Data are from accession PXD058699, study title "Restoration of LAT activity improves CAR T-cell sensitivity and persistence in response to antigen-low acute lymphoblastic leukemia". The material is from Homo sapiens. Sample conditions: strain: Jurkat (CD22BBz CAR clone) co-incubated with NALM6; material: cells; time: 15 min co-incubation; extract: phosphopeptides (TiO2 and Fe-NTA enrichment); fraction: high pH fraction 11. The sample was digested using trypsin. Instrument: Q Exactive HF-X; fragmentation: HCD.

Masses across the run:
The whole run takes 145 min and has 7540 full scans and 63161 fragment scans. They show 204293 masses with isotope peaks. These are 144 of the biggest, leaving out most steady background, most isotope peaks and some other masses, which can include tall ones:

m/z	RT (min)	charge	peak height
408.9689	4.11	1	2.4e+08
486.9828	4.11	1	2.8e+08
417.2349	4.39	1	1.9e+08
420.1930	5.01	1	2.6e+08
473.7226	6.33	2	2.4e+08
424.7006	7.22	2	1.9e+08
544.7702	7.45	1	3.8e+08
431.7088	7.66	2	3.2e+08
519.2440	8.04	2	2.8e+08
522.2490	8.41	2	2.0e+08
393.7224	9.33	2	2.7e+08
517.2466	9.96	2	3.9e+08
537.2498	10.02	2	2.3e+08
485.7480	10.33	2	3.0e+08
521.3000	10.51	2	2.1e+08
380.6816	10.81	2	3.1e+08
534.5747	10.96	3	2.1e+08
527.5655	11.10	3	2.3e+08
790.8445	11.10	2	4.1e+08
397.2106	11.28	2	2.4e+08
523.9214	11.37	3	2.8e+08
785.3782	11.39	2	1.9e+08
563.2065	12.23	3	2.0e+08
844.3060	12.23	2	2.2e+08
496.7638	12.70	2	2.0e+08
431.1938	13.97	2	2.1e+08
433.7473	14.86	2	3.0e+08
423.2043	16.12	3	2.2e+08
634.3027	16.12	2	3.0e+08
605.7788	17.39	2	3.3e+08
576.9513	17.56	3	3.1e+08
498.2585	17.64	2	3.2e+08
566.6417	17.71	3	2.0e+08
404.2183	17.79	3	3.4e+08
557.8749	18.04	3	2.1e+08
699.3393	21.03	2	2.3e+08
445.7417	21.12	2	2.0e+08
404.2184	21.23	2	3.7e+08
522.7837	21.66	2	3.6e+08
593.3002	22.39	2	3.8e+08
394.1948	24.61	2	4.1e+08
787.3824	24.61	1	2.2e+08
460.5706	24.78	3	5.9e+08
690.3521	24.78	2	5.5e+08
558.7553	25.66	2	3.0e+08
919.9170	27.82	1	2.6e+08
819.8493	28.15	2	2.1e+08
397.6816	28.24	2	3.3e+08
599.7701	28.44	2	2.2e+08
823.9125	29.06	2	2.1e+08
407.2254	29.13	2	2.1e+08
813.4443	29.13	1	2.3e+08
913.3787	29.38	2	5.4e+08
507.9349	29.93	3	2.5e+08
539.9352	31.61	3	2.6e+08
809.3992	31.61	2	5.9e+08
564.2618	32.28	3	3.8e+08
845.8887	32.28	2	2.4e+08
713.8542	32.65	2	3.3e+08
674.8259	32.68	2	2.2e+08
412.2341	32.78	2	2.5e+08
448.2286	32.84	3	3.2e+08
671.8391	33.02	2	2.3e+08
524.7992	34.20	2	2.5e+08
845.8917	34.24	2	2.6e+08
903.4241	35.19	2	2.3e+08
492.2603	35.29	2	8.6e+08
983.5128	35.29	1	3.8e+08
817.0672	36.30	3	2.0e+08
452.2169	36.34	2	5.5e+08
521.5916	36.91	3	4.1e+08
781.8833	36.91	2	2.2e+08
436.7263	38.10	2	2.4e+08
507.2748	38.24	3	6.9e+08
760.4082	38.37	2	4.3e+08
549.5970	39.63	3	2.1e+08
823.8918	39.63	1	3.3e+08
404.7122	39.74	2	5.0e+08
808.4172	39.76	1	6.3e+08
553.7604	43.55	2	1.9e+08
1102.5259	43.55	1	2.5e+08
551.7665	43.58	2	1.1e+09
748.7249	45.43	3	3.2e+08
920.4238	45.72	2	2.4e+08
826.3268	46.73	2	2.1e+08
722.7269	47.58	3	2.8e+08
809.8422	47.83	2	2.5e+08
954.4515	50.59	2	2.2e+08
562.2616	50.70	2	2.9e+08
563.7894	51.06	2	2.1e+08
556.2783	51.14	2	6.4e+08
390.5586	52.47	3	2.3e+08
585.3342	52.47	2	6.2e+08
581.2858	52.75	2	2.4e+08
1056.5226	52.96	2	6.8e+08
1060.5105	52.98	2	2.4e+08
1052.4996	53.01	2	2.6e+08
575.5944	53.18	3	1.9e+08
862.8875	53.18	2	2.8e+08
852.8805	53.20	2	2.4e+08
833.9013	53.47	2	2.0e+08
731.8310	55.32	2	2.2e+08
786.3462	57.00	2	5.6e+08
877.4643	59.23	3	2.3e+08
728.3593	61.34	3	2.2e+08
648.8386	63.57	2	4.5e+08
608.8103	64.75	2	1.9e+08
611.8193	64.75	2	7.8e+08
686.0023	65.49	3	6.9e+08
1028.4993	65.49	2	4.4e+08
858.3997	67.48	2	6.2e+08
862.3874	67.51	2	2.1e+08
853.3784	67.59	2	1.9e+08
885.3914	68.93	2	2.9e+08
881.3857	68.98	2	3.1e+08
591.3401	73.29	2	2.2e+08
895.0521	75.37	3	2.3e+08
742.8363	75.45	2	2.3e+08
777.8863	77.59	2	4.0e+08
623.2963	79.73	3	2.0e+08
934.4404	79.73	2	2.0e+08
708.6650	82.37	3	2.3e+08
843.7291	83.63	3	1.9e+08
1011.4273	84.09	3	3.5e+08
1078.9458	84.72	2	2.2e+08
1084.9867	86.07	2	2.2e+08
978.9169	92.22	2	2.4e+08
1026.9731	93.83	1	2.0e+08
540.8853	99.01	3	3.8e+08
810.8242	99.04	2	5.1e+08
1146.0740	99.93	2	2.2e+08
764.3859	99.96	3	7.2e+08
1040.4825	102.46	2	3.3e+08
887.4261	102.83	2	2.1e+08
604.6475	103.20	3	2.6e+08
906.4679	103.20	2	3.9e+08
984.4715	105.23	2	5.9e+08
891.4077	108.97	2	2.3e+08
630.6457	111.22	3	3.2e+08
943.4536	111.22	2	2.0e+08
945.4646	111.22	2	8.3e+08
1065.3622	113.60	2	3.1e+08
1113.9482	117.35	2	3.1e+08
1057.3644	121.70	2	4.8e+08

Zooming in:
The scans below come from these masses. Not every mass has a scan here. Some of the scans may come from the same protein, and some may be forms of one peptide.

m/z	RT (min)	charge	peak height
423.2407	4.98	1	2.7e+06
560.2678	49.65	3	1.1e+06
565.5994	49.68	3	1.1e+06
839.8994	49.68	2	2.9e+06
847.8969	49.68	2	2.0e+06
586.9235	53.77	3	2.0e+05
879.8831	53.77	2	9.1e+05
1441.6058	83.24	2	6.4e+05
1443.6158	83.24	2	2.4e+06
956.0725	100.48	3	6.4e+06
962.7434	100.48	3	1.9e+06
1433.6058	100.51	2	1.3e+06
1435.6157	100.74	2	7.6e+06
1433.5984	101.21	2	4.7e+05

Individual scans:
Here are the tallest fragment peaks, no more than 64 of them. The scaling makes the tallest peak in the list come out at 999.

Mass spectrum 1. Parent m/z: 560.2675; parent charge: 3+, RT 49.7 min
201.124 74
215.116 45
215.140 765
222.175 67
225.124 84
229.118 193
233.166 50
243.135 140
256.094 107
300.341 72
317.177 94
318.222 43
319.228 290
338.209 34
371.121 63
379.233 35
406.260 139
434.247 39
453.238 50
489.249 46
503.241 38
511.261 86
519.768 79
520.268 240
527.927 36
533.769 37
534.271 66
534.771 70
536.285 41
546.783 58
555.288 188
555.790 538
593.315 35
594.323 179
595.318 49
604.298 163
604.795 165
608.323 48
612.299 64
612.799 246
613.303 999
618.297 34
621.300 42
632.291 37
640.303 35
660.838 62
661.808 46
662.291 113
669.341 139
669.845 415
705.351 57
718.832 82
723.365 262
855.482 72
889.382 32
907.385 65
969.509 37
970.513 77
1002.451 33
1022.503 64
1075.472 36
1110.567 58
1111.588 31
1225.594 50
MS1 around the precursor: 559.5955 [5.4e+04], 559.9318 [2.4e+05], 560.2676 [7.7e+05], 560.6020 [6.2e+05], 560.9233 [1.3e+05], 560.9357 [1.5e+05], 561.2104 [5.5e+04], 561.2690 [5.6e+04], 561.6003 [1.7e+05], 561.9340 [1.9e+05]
Best candidate: EIIDAS(+79.97)DK(+4.03)EGMSPAK(+4.03) (confidence 0.99)
Peaks accounted for: 201.124: int. ID-CO, 215.140: a2, 222.175: y2, 225.124: b2-H2O, 229.118: int. ID, 243.135: b2, 319.228: y3, 338.209: b3-H2O, 406.260: y4, 453.238: b4-H2O, 555.790: y11-H3PO4^2, 594.323: y6, 613.303: y12-H3PO4^2, 662.291: y12^2, 669.845: y13-H3PO4^2, 705.351: y7-H2O, 718.832: y13^2, 723.365: y7, 855.482: y8, 970.513: y9, 1110.567: y11-H3PO4, 1225.594: y12-H3PO4

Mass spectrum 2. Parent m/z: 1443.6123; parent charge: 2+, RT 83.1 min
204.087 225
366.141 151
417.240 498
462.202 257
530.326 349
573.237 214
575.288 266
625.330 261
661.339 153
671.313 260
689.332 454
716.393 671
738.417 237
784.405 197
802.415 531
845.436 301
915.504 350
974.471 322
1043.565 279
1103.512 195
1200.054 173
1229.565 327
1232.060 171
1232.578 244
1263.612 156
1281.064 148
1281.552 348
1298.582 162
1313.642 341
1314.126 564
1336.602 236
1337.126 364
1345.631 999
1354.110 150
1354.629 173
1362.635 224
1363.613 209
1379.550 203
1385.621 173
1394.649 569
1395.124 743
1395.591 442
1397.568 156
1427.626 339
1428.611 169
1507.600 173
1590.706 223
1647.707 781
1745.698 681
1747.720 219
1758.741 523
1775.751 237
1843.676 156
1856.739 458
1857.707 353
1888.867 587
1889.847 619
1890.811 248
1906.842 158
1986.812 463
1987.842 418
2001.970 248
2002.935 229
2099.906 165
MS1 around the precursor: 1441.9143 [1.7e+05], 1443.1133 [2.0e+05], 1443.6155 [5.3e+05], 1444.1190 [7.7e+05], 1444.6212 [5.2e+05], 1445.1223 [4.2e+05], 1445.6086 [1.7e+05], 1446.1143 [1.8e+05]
Best candidate: VQSGM(+15.99)GLILQGYES(+79.97)GS(+79.97)EEEGEIHEK(+4.03) (confidence 0.80); alternatively VQSGM(+15.99)GLILQGY(+79.97)ESGS(+79.97)EEEGEIHEK(+4.03) (confidence 0.15)
The peaks do not settle the modification site.
Fragments explained for the leading candidate: 417.240: y3, 530.326: y4, 625.330: b7-CH4SO, 661.339: a7, 671.313: b7-H2O, 689.332: b7, 716.393: y6, 738.417: b8-CH4SO, 784.405: b8-H2O, 802.415: b8, 845.436: y7, 915.504: b9, 974.471: y8, 1043.565: b10, 1103.512: y9, 1229.565: y11-H3PO4, 1281.064: y23-H3PO4^2, 1745.698: y15-H3PO4, 1843.676: y15, 1986.812: y17-H3PO4, 2099.906: y18-H3PO4

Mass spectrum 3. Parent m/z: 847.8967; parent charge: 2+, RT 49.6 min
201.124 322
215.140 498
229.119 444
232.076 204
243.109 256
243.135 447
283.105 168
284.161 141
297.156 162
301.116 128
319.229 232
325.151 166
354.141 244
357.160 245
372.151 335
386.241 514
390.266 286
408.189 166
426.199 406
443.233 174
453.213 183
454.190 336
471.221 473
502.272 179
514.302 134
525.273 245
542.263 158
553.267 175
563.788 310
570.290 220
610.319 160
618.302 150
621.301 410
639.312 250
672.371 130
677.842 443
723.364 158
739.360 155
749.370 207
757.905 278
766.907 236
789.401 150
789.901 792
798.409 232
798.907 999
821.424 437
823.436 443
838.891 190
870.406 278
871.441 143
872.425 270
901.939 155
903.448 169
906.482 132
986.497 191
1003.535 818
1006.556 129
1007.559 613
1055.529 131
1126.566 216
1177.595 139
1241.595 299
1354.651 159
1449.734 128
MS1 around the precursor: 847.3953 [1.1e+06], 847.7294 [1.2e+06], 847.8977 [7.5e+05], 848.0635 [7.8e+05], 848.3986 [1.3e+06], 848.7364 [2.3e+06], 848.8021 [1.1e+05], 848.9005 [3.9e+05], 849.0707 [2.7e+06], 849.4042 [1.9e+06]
Compared with scan 1, this peptide measures about 16.00 Da heavier. Shared peaks include that scan's b2 and y3. Shifted by that mass: scan 1's y6 to 610.319, y7 to 739.360.
Best candidate: EIIDAS(+79.97)DK(+4.03)EGM(+15.99)SPAK(+4.03) (confidence 0.99)
Peaks accounted for: 215.140: a2, 243.135: b2, 319.229: y3, 563.788: y11-H3PO4^2, 610.319: y6, 621.301: y12-H3PO4^2, 677.842: y13-H3PO4^2, 739.360: y7, 798.907: parent-H3PO4^2, 838.891: parent-H2O^2, 1055.529: y10-H3PO4, 1126.566: y11-H3PO4, 1241.595: y12-H3PO4

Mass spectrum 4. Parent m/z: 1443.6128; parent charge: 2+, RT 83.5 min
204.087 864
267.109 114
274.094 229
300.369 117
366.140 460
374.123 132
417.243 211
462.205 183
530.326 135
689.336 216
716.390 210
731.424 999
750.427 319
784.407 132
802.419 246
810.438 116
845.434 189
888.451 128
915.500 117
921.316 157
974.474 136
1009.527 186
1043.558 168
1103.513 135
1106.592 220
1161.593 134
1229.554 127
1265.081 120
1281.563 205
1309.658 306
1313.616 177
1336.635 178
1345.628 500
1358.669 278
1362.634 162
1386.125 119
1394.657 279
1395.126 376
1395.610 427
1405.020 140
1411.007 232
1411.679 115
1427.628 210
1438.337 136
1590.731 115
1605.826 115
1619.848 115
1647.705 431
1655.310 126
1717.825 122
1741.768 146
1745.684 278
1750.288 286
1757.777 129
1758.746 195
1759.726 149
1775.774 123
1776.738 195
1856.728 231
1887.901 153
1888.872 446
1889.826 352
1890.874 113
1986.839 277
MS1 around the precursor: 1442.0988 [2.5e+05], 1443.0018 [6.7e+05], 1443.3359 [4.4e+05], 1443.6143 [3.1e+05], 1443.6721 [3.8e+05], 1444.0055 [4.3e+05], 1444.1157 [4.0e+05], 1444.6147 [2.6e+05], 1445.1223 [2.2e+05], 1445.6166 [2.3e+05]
Best candidate: VQSGM(+15.99)GLILQGYES(+79.97)GS(+79.97)EEEGEIHEK(+4.03) (confidence 0.70); alternatively VQSGM(+15.99)GLILQGY(+79.97)ESGS(+79.97)EEEGEIHEK(+4.03) (confidence 0.15)
The peaks do not settle the modification site.
Fragments explained for the leading candidate: 417.243: y3, 530.326: y4, 689.336: b7, 716.390: y6, 784.407: b8-H2O, 802.419: b8, 845.434: y7, 915.500: b9, 974.474: y8, 1043.558: b10, 1103.513: y9, 1229.554: y11-H3PO4, 1745.684: y15-H3PO4, 1986.839: y17-H3PO4

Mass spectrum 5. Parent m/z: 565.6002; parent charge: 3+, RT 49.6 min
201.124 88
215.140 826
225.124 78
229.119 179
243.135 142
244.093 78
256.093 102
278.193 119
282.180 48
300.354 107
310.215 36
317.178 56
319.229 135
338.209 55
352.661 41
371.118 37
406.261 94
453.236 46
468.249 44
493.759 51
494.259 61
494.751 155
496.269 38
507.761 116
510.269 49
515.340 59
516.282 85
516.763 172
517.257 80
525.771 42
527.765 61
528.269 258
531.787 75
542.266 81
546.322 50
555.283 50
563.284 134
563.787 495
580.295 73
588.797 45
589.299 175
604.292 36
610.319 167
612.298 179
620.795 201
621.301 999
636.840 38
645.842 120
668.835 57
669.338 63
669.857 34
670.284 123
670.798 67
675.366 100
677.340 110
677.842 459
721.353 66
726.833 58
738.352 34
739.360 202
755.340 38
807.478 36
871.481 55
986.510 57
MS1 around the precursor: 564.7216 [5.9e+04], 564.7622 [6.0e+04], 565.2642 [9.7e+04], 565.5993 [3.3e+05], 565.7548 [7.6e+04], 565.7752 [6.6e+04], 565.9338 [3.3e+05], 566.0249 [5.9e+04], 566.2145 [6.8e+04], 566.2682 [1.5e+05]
Same neutral mass as scan 3, in a different charge state and at about the same time. Recurring here: that scan's b2, y3, y6 and y7.
Best candidate: EIIDAS(+79.97)DK(+4.03)EGM(+15.99)SPAK(+4.03) (confidence 0.99)
Peaks accounted for: 201.124: int. ID-CO, 215.140: a2, 225.124: b2-H2O, 229.119: int. ID, 243.135: b2, 319.229: y3, 338.209: b3-H2O, 406.261: y4, 453.236: b4-H2O, 493.759: y9^2, 494.259: y9^2 M+1, 528.269: y10-H3PO4^2, 546.322: y6-CH4SO, 563.787: y11-H3PO4^2, 610.319: y6, 621.301: y12-H3PO4^2, 670.284: y12^2, 675.366: y7-CH4SO, 677.842: y13-H3PO4^2, 721.353: y7-H2O, 726.833: y13^2, 739.360: y7, 807.478: y8-CH4SO, 871.481: y8, 986.510: y9

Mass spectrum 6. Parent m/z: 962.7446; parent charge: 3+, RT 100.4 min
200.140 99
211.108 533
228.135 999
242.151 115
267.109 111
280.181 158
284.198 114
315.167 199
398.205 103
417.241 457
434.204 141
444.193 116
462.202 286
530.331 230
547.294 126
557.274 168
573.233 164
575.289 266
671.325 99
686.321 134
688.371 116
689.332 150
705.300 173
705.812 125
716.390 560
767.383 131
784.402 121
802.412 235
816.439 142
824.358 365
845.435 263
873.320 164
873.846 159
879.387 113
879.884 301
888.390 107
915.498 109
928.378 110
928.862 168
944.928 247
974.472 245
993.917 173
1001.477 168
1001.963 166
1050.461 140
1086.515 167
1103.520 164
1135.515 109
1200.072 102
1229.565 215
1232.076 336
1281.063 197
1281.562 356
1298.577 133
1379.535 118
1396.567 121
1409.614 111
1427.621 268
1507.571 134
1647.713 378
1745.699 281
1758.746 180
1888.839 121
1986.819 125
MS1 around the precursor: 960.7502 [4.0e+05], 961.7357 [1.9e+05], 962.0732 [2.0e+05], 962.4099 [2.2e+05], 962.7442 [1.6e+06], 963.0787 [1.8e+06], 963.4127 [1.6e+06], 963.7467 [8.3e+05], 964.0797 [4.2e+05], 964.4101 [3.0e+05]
Best candidate: VQSGM(+15.99)GLILQGYES(+79.97)GS(+79.97)EEEGEIHEK(+4.03) (confidence 0.95)
Peaks accounted for: 200.140: a2, 211.108: b2-NH3, 228.135: b2, 242.151: int. LQ, 267.109: int. HE, 280.181: y2, 284.198: int. GLI, 315.167: b3, 417.241: y3, 530.331: y4, 671.325: b7-H2O, 689.332: b7, 716.390: y6, 784.402: b8-H2O, 802.412: b8, 845.435: y7, 915.498: b9, 974.472: y8, 993.917: y17-H3PO4^2, 1050.461: y18-H3PO4^2, 1103.520: y9, 1135.515: y20-H3PO4^2, 1229.565: y11-H3PO4, 1281.063: y23-H3PO4^2, 1281.562: y23-H3PO4^2 M+1, 1396.567: y12-H3PO4, 1745.699: y15-H3PO4, 1986.819: y17-H3PO4

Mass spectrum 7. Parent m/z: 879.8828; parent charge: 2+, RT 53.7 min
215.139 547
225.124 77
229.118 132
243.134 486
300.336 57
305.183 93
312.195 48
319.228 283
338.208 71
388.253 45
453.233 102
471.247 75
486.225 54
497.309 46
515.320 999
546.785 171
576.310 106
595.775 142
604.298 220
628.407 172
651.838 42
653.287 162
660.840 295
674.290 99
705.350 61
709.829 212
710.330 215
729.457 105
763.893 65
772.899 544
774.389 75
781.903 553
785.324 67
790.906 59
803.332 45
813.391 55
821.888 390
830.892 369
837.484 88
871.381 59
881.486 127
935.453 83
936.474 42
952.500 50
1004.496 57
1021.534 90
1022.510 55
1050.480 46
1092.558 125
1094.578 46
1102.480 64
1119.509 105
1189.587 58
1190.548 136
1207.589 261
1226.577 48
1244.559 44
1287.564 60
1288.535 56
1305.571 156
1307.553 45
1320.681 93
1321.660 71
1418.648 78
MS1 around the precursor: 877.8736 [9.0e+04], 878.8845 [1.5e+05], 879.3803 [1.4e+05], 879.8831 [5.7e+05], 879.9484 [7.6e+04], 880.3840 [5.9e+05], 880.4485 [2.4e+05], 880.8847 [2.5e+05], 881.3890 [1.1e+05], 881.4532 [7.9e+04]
Relative to scan 1, the neutral mass is about 79.97 Da heavier. Recurring here: scan 1's b2 and y3. Shifted by that mass: that scan's y4 to 486.225, y6 to 674.290, y7 to 803.332, y8 to 935.453, y9 to 1050.480.
Best candidate: EIIDAS(+79.97)DK(+4.03)EGMS(+79.97)PAK(+4.03) (confidence 0.99)
Peaks accounted for: 215.139: a2, 225.124: b2-H2O, 229.118: int. ID, 243.134: b2, 319.228: y3, 338.208: b3-H2O, 388.253: y4-H3PO4, 453.233: b4-H2O, 471.247: b4, 486.225: y4, 576.310: y6-H3PO4, 595.775: y11-H3PO4^2, 653.287: y12-H3PO4^2, 674.290: y6, 705.350: y7-H3PO4, 709.829: y13-H3PO4^2, 710.330: y13-H3PO4^2 M+1, 785.324: y7-H2O, 803.332: y7, 830.892: parent-H3PO4^2, 837.484: y8-H3PO4, 935.453: y8, 952.500: y9-H3PO4, 1050.480: y9, 1119.509: y10-H3PO4, 1190.548: y11-H3PO4, 1305.571: y12-H3PO4, 1418.648: y13-H3PO4

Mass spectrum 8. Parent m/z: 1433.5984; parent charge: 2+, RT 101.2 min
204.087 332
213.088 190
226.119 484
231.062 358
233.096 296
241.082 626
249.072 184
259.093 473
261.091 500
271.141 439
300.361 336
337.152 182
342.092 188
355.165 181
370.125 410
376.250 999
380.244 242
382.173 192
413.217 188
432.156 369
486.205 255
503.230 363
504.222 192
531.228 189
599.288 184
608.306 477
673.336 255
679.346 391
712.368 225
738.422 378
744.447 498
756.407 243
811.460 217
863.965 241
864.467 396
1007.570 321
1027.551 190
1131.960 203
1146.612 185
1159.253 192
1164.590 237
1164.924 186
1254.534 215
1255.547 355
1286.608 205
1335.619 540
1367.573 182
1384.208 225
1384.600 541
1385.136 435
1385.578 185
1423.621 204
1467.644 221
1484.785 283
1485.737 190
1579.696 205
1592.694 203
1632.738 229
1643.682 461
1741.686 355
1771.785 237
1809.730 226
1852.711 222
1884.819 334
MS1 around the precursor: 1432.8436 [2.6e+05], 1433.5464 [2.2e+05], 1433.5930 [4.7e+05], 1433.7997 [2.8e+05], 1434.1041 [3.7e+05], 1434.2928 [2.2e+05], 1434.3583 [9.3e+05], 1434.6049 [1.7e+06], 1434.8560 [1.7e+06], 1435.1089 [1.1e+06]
Best candidate: VQSGMGLILQGYES(+79.97)GS(+79.97)EEEGEIHEK (confidence 0.40); alternatively VQSGMGLILQGY(+79.97)ESGS(+79.97)EEEGEIHEK (confidence 0.15); alternatively VQSGMGLILQGY(+79.97)ES(+79.97)GSEEEGEIHEK (confidence 0.05)
The peaks do not settle the modification site.
Fragments explained for the leading candidate: 355.165: b4-NH3, 413.217: y3, 486.205: b5-NH3, 503.230: b5, 673.336: b7, 712.368: y6, 1027.551: b10, 1384.600: parent-H3PO4^2, 1741.686: y15-H3PO4

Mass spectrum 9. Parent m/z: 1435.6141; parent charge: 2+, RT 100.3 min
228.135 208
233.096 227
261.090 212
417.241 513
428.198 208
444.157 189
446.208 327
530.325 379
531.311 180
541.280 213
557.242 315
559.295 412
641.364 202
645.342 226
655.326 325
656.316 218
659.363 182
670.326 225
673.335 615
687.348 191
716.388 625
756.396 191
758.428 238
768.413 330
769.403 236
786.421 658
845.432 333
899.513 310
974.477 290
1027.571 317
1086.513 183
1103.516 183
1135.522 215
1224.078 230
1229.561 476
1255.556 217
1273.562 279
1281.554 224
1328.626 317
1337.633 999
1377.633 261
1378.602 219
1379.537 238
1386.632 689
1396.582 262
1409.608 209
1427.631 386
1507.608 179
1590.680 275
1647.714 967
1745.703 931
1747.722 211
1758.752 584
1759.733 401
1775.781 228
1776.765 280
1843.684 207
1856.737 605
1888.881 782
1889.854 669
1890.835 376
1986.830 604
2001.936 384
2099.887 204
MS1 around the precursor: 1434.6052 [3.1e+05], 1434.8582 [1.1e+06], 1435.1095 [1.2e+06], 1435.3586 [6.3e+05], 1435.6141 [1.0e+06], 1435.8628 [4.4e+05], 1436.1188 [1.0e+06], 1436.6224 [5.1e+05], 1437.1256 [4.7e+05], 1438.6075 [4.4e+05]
Relative to scan 6, the neutral mass is about 16.00 Da lighter. Shared peaks include scan 6's b2, y3, y4, y6, y7, y8 and y9. Shifted by that mass: that scan's b7 to 673.335, b8 to 786.421, b9 to 899.513.
Best candidate: VQSGMGLILQGYES(+79.97)GS(+79.97)EEEGEIHEK(+4.03) (confidence 0.90); alternatively VQSGMGLILQGY(+79.97)ESGS(+79.97)EEEGEIHEK(+4.03) (confidence 0.05)
The peaks do not settle the modification site.
Fragments explained for the leading candidate: 228.135: b2, 417.241: y3, 530.325: y4, 641.364: y5-H2O, 645.342: a7, 655.326: b7-H2O, 656.316: b7-NH3, 659.363: y5, 673.335: b7, 716.388: y6, 758.428: a8, 768.413: b8-H2O, 786.421: b8, 845.432: y7, 899.513: b9, 974.477: y8, 1027.571: b10, 1103.516: y9, 1135.522: y20-H3PO4^2, 1229.561: y11-H3PO4, 1386.632: parent-H3PO4^2, 1745.703: y15-H3PO4, 1843.684: y15, 1986.830: y17-H3PO4

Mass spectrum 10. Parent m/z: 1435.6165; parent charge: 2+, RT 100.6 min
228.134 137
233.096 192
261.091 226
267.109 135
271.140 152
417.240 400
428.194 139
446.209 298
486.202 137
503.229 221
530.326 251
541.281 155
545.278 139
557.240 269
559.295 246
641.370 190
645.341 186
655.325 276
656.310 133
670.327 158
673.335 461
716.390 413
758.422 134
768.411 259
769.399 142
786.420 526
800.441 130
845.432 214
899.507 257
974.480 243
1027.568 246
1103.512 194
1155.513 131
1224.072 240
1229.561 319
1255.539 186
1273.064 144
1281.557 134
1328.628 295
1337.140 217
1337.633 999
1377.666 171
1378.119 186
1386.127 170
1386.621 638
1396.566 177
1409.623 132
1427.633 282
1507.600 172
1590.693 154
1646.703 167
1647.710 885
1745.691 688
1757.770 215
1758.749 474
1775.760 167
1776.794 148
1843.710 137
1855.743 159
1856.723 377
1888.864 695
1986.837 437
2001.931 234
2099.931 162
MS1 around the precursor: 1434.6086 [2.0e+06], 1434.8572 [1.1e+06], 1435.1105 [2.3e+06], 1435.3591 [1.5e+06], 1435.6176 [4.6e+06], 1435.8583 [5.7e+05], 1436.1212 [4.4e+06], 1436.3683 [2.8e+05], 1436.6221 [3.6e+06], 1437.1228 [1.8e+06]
Same precursor as scan 9 and at about the same time. Shared peaks include scan 9's b9, b10, y3, y4, y6, y7, y8 and y9.
Best candidate: VQSGMGLILQGYES(+79.97)GS(+79.97)EEEGEIHEK(+4.03) (confidence 0.95)
Peaks accounted for: 228.134: b2, 267.109: int. HE, 417.240: y3, 486.202: b5-NH3, 503.229: b5, 530.326: y4, 645.341: a7, 655.325: b7-H2O, 656.310: b7-NH3, 673.335: b7, 716.390: y6, 758.422: a8, 768.411: b8-H2O, 769.399: b8-NH3, 786.420: b8, 845.432: y7, 899.507: b9, 974.480: y8, 1027.568: b10, 1103.512: y9, 1229.561: y11-H3PO4, 1273.064: y23-H3PO4^2, 1386.621: parent-H3PO4^2, 1396.566: y12-H3PO4, 1745.691: y15-H3PO4, 1986.837: y17-H3PO4, 2099.931: y18-H3PO4

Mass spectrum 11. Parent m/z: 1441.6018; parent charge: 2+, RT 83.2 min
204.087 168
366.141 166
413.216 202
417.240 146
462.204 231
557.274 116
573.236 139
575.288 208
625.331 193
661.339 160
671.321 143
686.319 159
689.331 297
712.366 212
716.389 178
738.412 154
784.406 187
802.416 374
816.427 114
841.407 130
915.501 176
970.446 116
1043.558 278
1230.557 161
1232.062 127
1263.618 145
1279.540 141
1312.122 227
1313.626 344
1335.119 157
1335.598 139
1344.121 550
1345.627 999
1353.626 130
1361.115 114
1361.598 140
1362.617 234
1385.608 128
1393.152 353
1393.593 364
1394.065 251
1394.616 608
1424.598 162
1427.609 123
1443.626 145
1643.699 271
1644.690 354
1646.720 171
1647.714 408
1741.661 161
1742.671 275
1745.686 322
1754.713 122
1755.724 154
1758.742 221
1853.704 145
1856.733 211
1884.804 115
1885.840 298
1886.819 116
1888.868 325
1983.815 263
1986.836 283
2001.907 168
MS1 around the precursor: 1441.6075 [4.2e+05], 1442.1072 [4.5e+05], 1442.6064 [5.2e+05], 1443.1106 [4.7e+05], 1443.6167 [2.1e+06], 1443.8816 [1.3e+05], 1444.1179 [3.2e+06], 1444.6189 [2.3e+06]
Relative to scan 6, this peptide measures about 4.02 Da lighter. Shared peaks include that scan's b7, b8 and b9. Moved by the same mass: that scan's y3 to 413.216, y6 to 712.366, y7 to 841.407, y8 to 970.446.
Best candidate: VQSGM(+15.99)GLILQGYES(+79.97)GS(+79.97)EEEGEIHEK (confidence 0.60); alternatively VQSGM(+15.99)GLILQGY(+79.97)ESGS(+79.97)EEEGEIHEK (confidence 0.20); alternatively VQSGM(+15.99)GLILQGY(+79.97)ES(+79.97)GSEEEGEIHEK (confidence 0.10)
The peaks do not settle the modification site.
Fragments explained for the leading candidate: 413.216: y3, 625.331: b7-CH4SO, 661.339: a7, 671.321: b7-H2O, 689.331: b7, 712.366: y6, 738.412: b8-CH4SO, 784.406: b8-H2O, 802.416: b8, 841.407: y7, 915.501: b9, 970.446: y8, 1043.558: b10, 1741.661: y15-H3PO4, 1742.671: y15-H3PO4 M+1

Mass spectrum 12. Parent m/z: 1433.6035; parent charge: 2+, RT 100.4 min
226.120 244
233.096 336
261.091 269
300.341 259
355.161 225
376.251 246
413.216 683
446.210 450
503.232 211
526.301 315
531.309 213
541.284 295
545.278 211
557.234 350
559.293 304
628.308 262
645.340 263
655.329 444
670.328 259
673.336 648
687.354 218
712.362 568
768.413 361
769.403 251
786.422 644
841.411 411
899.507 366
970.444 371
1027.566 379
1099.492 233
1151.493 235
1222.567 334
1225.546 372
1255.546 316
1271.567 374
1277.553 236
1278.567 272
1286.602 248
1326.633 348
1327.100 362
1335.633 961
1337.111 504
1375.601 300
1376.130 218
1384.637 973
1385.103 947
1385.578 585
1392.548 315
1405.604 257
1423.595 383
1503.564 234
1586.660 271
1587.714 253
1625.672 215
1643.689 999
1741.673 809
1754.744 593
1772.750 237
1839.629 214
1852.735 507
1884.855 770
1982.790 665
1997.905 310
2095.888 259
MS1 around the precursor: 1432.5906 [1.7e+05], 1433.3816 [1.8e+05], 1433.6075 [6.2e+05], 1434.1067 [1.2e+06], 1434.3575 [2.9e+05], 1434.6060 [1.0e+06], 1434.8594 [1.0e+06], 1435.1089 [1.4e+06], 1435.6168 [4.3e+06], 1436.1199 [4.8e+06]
Against scan 9, this peptide measures about 4.02 Da lighter. Recurring here: scan 9's b7, b8, b9 and b10. Shifted by that mass: scan 9's y3 to 413.216, y4 to 526.301, y6 to 712.362, y7 to 841.411, y8 to 970.444.
Best candidate: VQSGMGLILQGYES(+79.97)GS(+79.97)EEEGEIHEK (confidence 0.95)
Peaks accounted for: 355.161: b4-NH3, 413.216: y3, 503.232: b5, 526.301: y4, 645.340: a7, 673.336: b7, 712.362: y6, 768.413: b8-H2O, 769.403: b8-NH3, 786.422: b8, 841.411: y7, 899.507: b9, 970.444: y8, 1027.566: b10, 1099.492: y9, 1225.546: y11-H3PO4, 1392.548: y12-H3PO4, 1741.673: y15-H3PO4, 1839.629: y15, 1982.790: y17-H3PO4, 2095.888: y18-H3PO4

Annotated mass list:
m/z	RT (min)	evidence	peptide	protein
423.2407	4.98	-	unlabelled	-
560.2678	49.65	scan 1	EIIDAS(+79.97)DK(+4.03)EGMSPAK(+4.03)	PRP4K
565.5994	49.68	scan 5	EIIDAS(+79.97)DK(+4.03)EGM(+15.99)SPAK(+4.03)	PRP4K
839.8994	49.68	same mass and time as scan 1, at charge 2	EIIDAS(+79.97)DK(+4.03)EGMSPAK(+4.03)	PRP4K
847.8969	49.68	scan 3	EIIDAS(+79.97)DK(+4.03)EGM(+15.99)SPAK(+4.03)	PRP4K
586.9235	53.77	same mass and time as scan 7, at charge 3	EIIDAS(+79.97)DK(+4.03)EGMS(+79.97)PAK(+4.03)	PRP4K
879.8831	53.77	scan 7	EIIDAS(+79.97)DK(+4.03)EGMS(+79.97)PAK(+4.03)	PRP4K
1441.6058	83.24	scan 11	VQSGM(+15.99)GLILQGYES(+79.97)GS(+79.97)EEEGEIHEK (site uncertain)	PRP4K
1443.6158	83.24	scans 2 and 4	VQSGM(+15.99)GLILQGYES(+79.97)GS(+79.97)EEEGEIHEK(+4.03) (site uncertain)	PRP4K
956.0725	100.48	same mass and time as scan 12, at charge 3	VQSGMGLILQGYES(+79.97)GS(+79.97)EEEGEIHEK	PRP4K
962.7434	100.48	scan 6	VQSGM(+15.99)GLILQGYES(+79.97)GS(+79.97)EEEGEIHEK(+4.03)	PRP4K
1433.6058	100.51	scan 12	VQSGMGLILQGYES(+79.97)GS(+79.97)EEEGEIHEK	PRP4K
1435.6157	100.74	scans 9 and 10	VQSGMGLILQGYES(+79.97)GS(+79.97)EEEGEIHEK(+4.03)	PRP4K
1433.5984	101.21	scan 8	VQSGMGLILQGYES(+79.97)GS(+79.97)EEEGEIHEK (only a guess)	PRP4K, if the peptide is right

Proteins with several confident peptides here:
- Scans 1, 2, 3, 4, 5, 6, 7, 9, 10, 11 and 12: 2 peptides of Serine/threonine-protein kinase PRP4 homolog (PRP4K, Q13523). These scans cover residues 82-96 and 129-153 of its 1007 residues. Scan 8 may belong here too.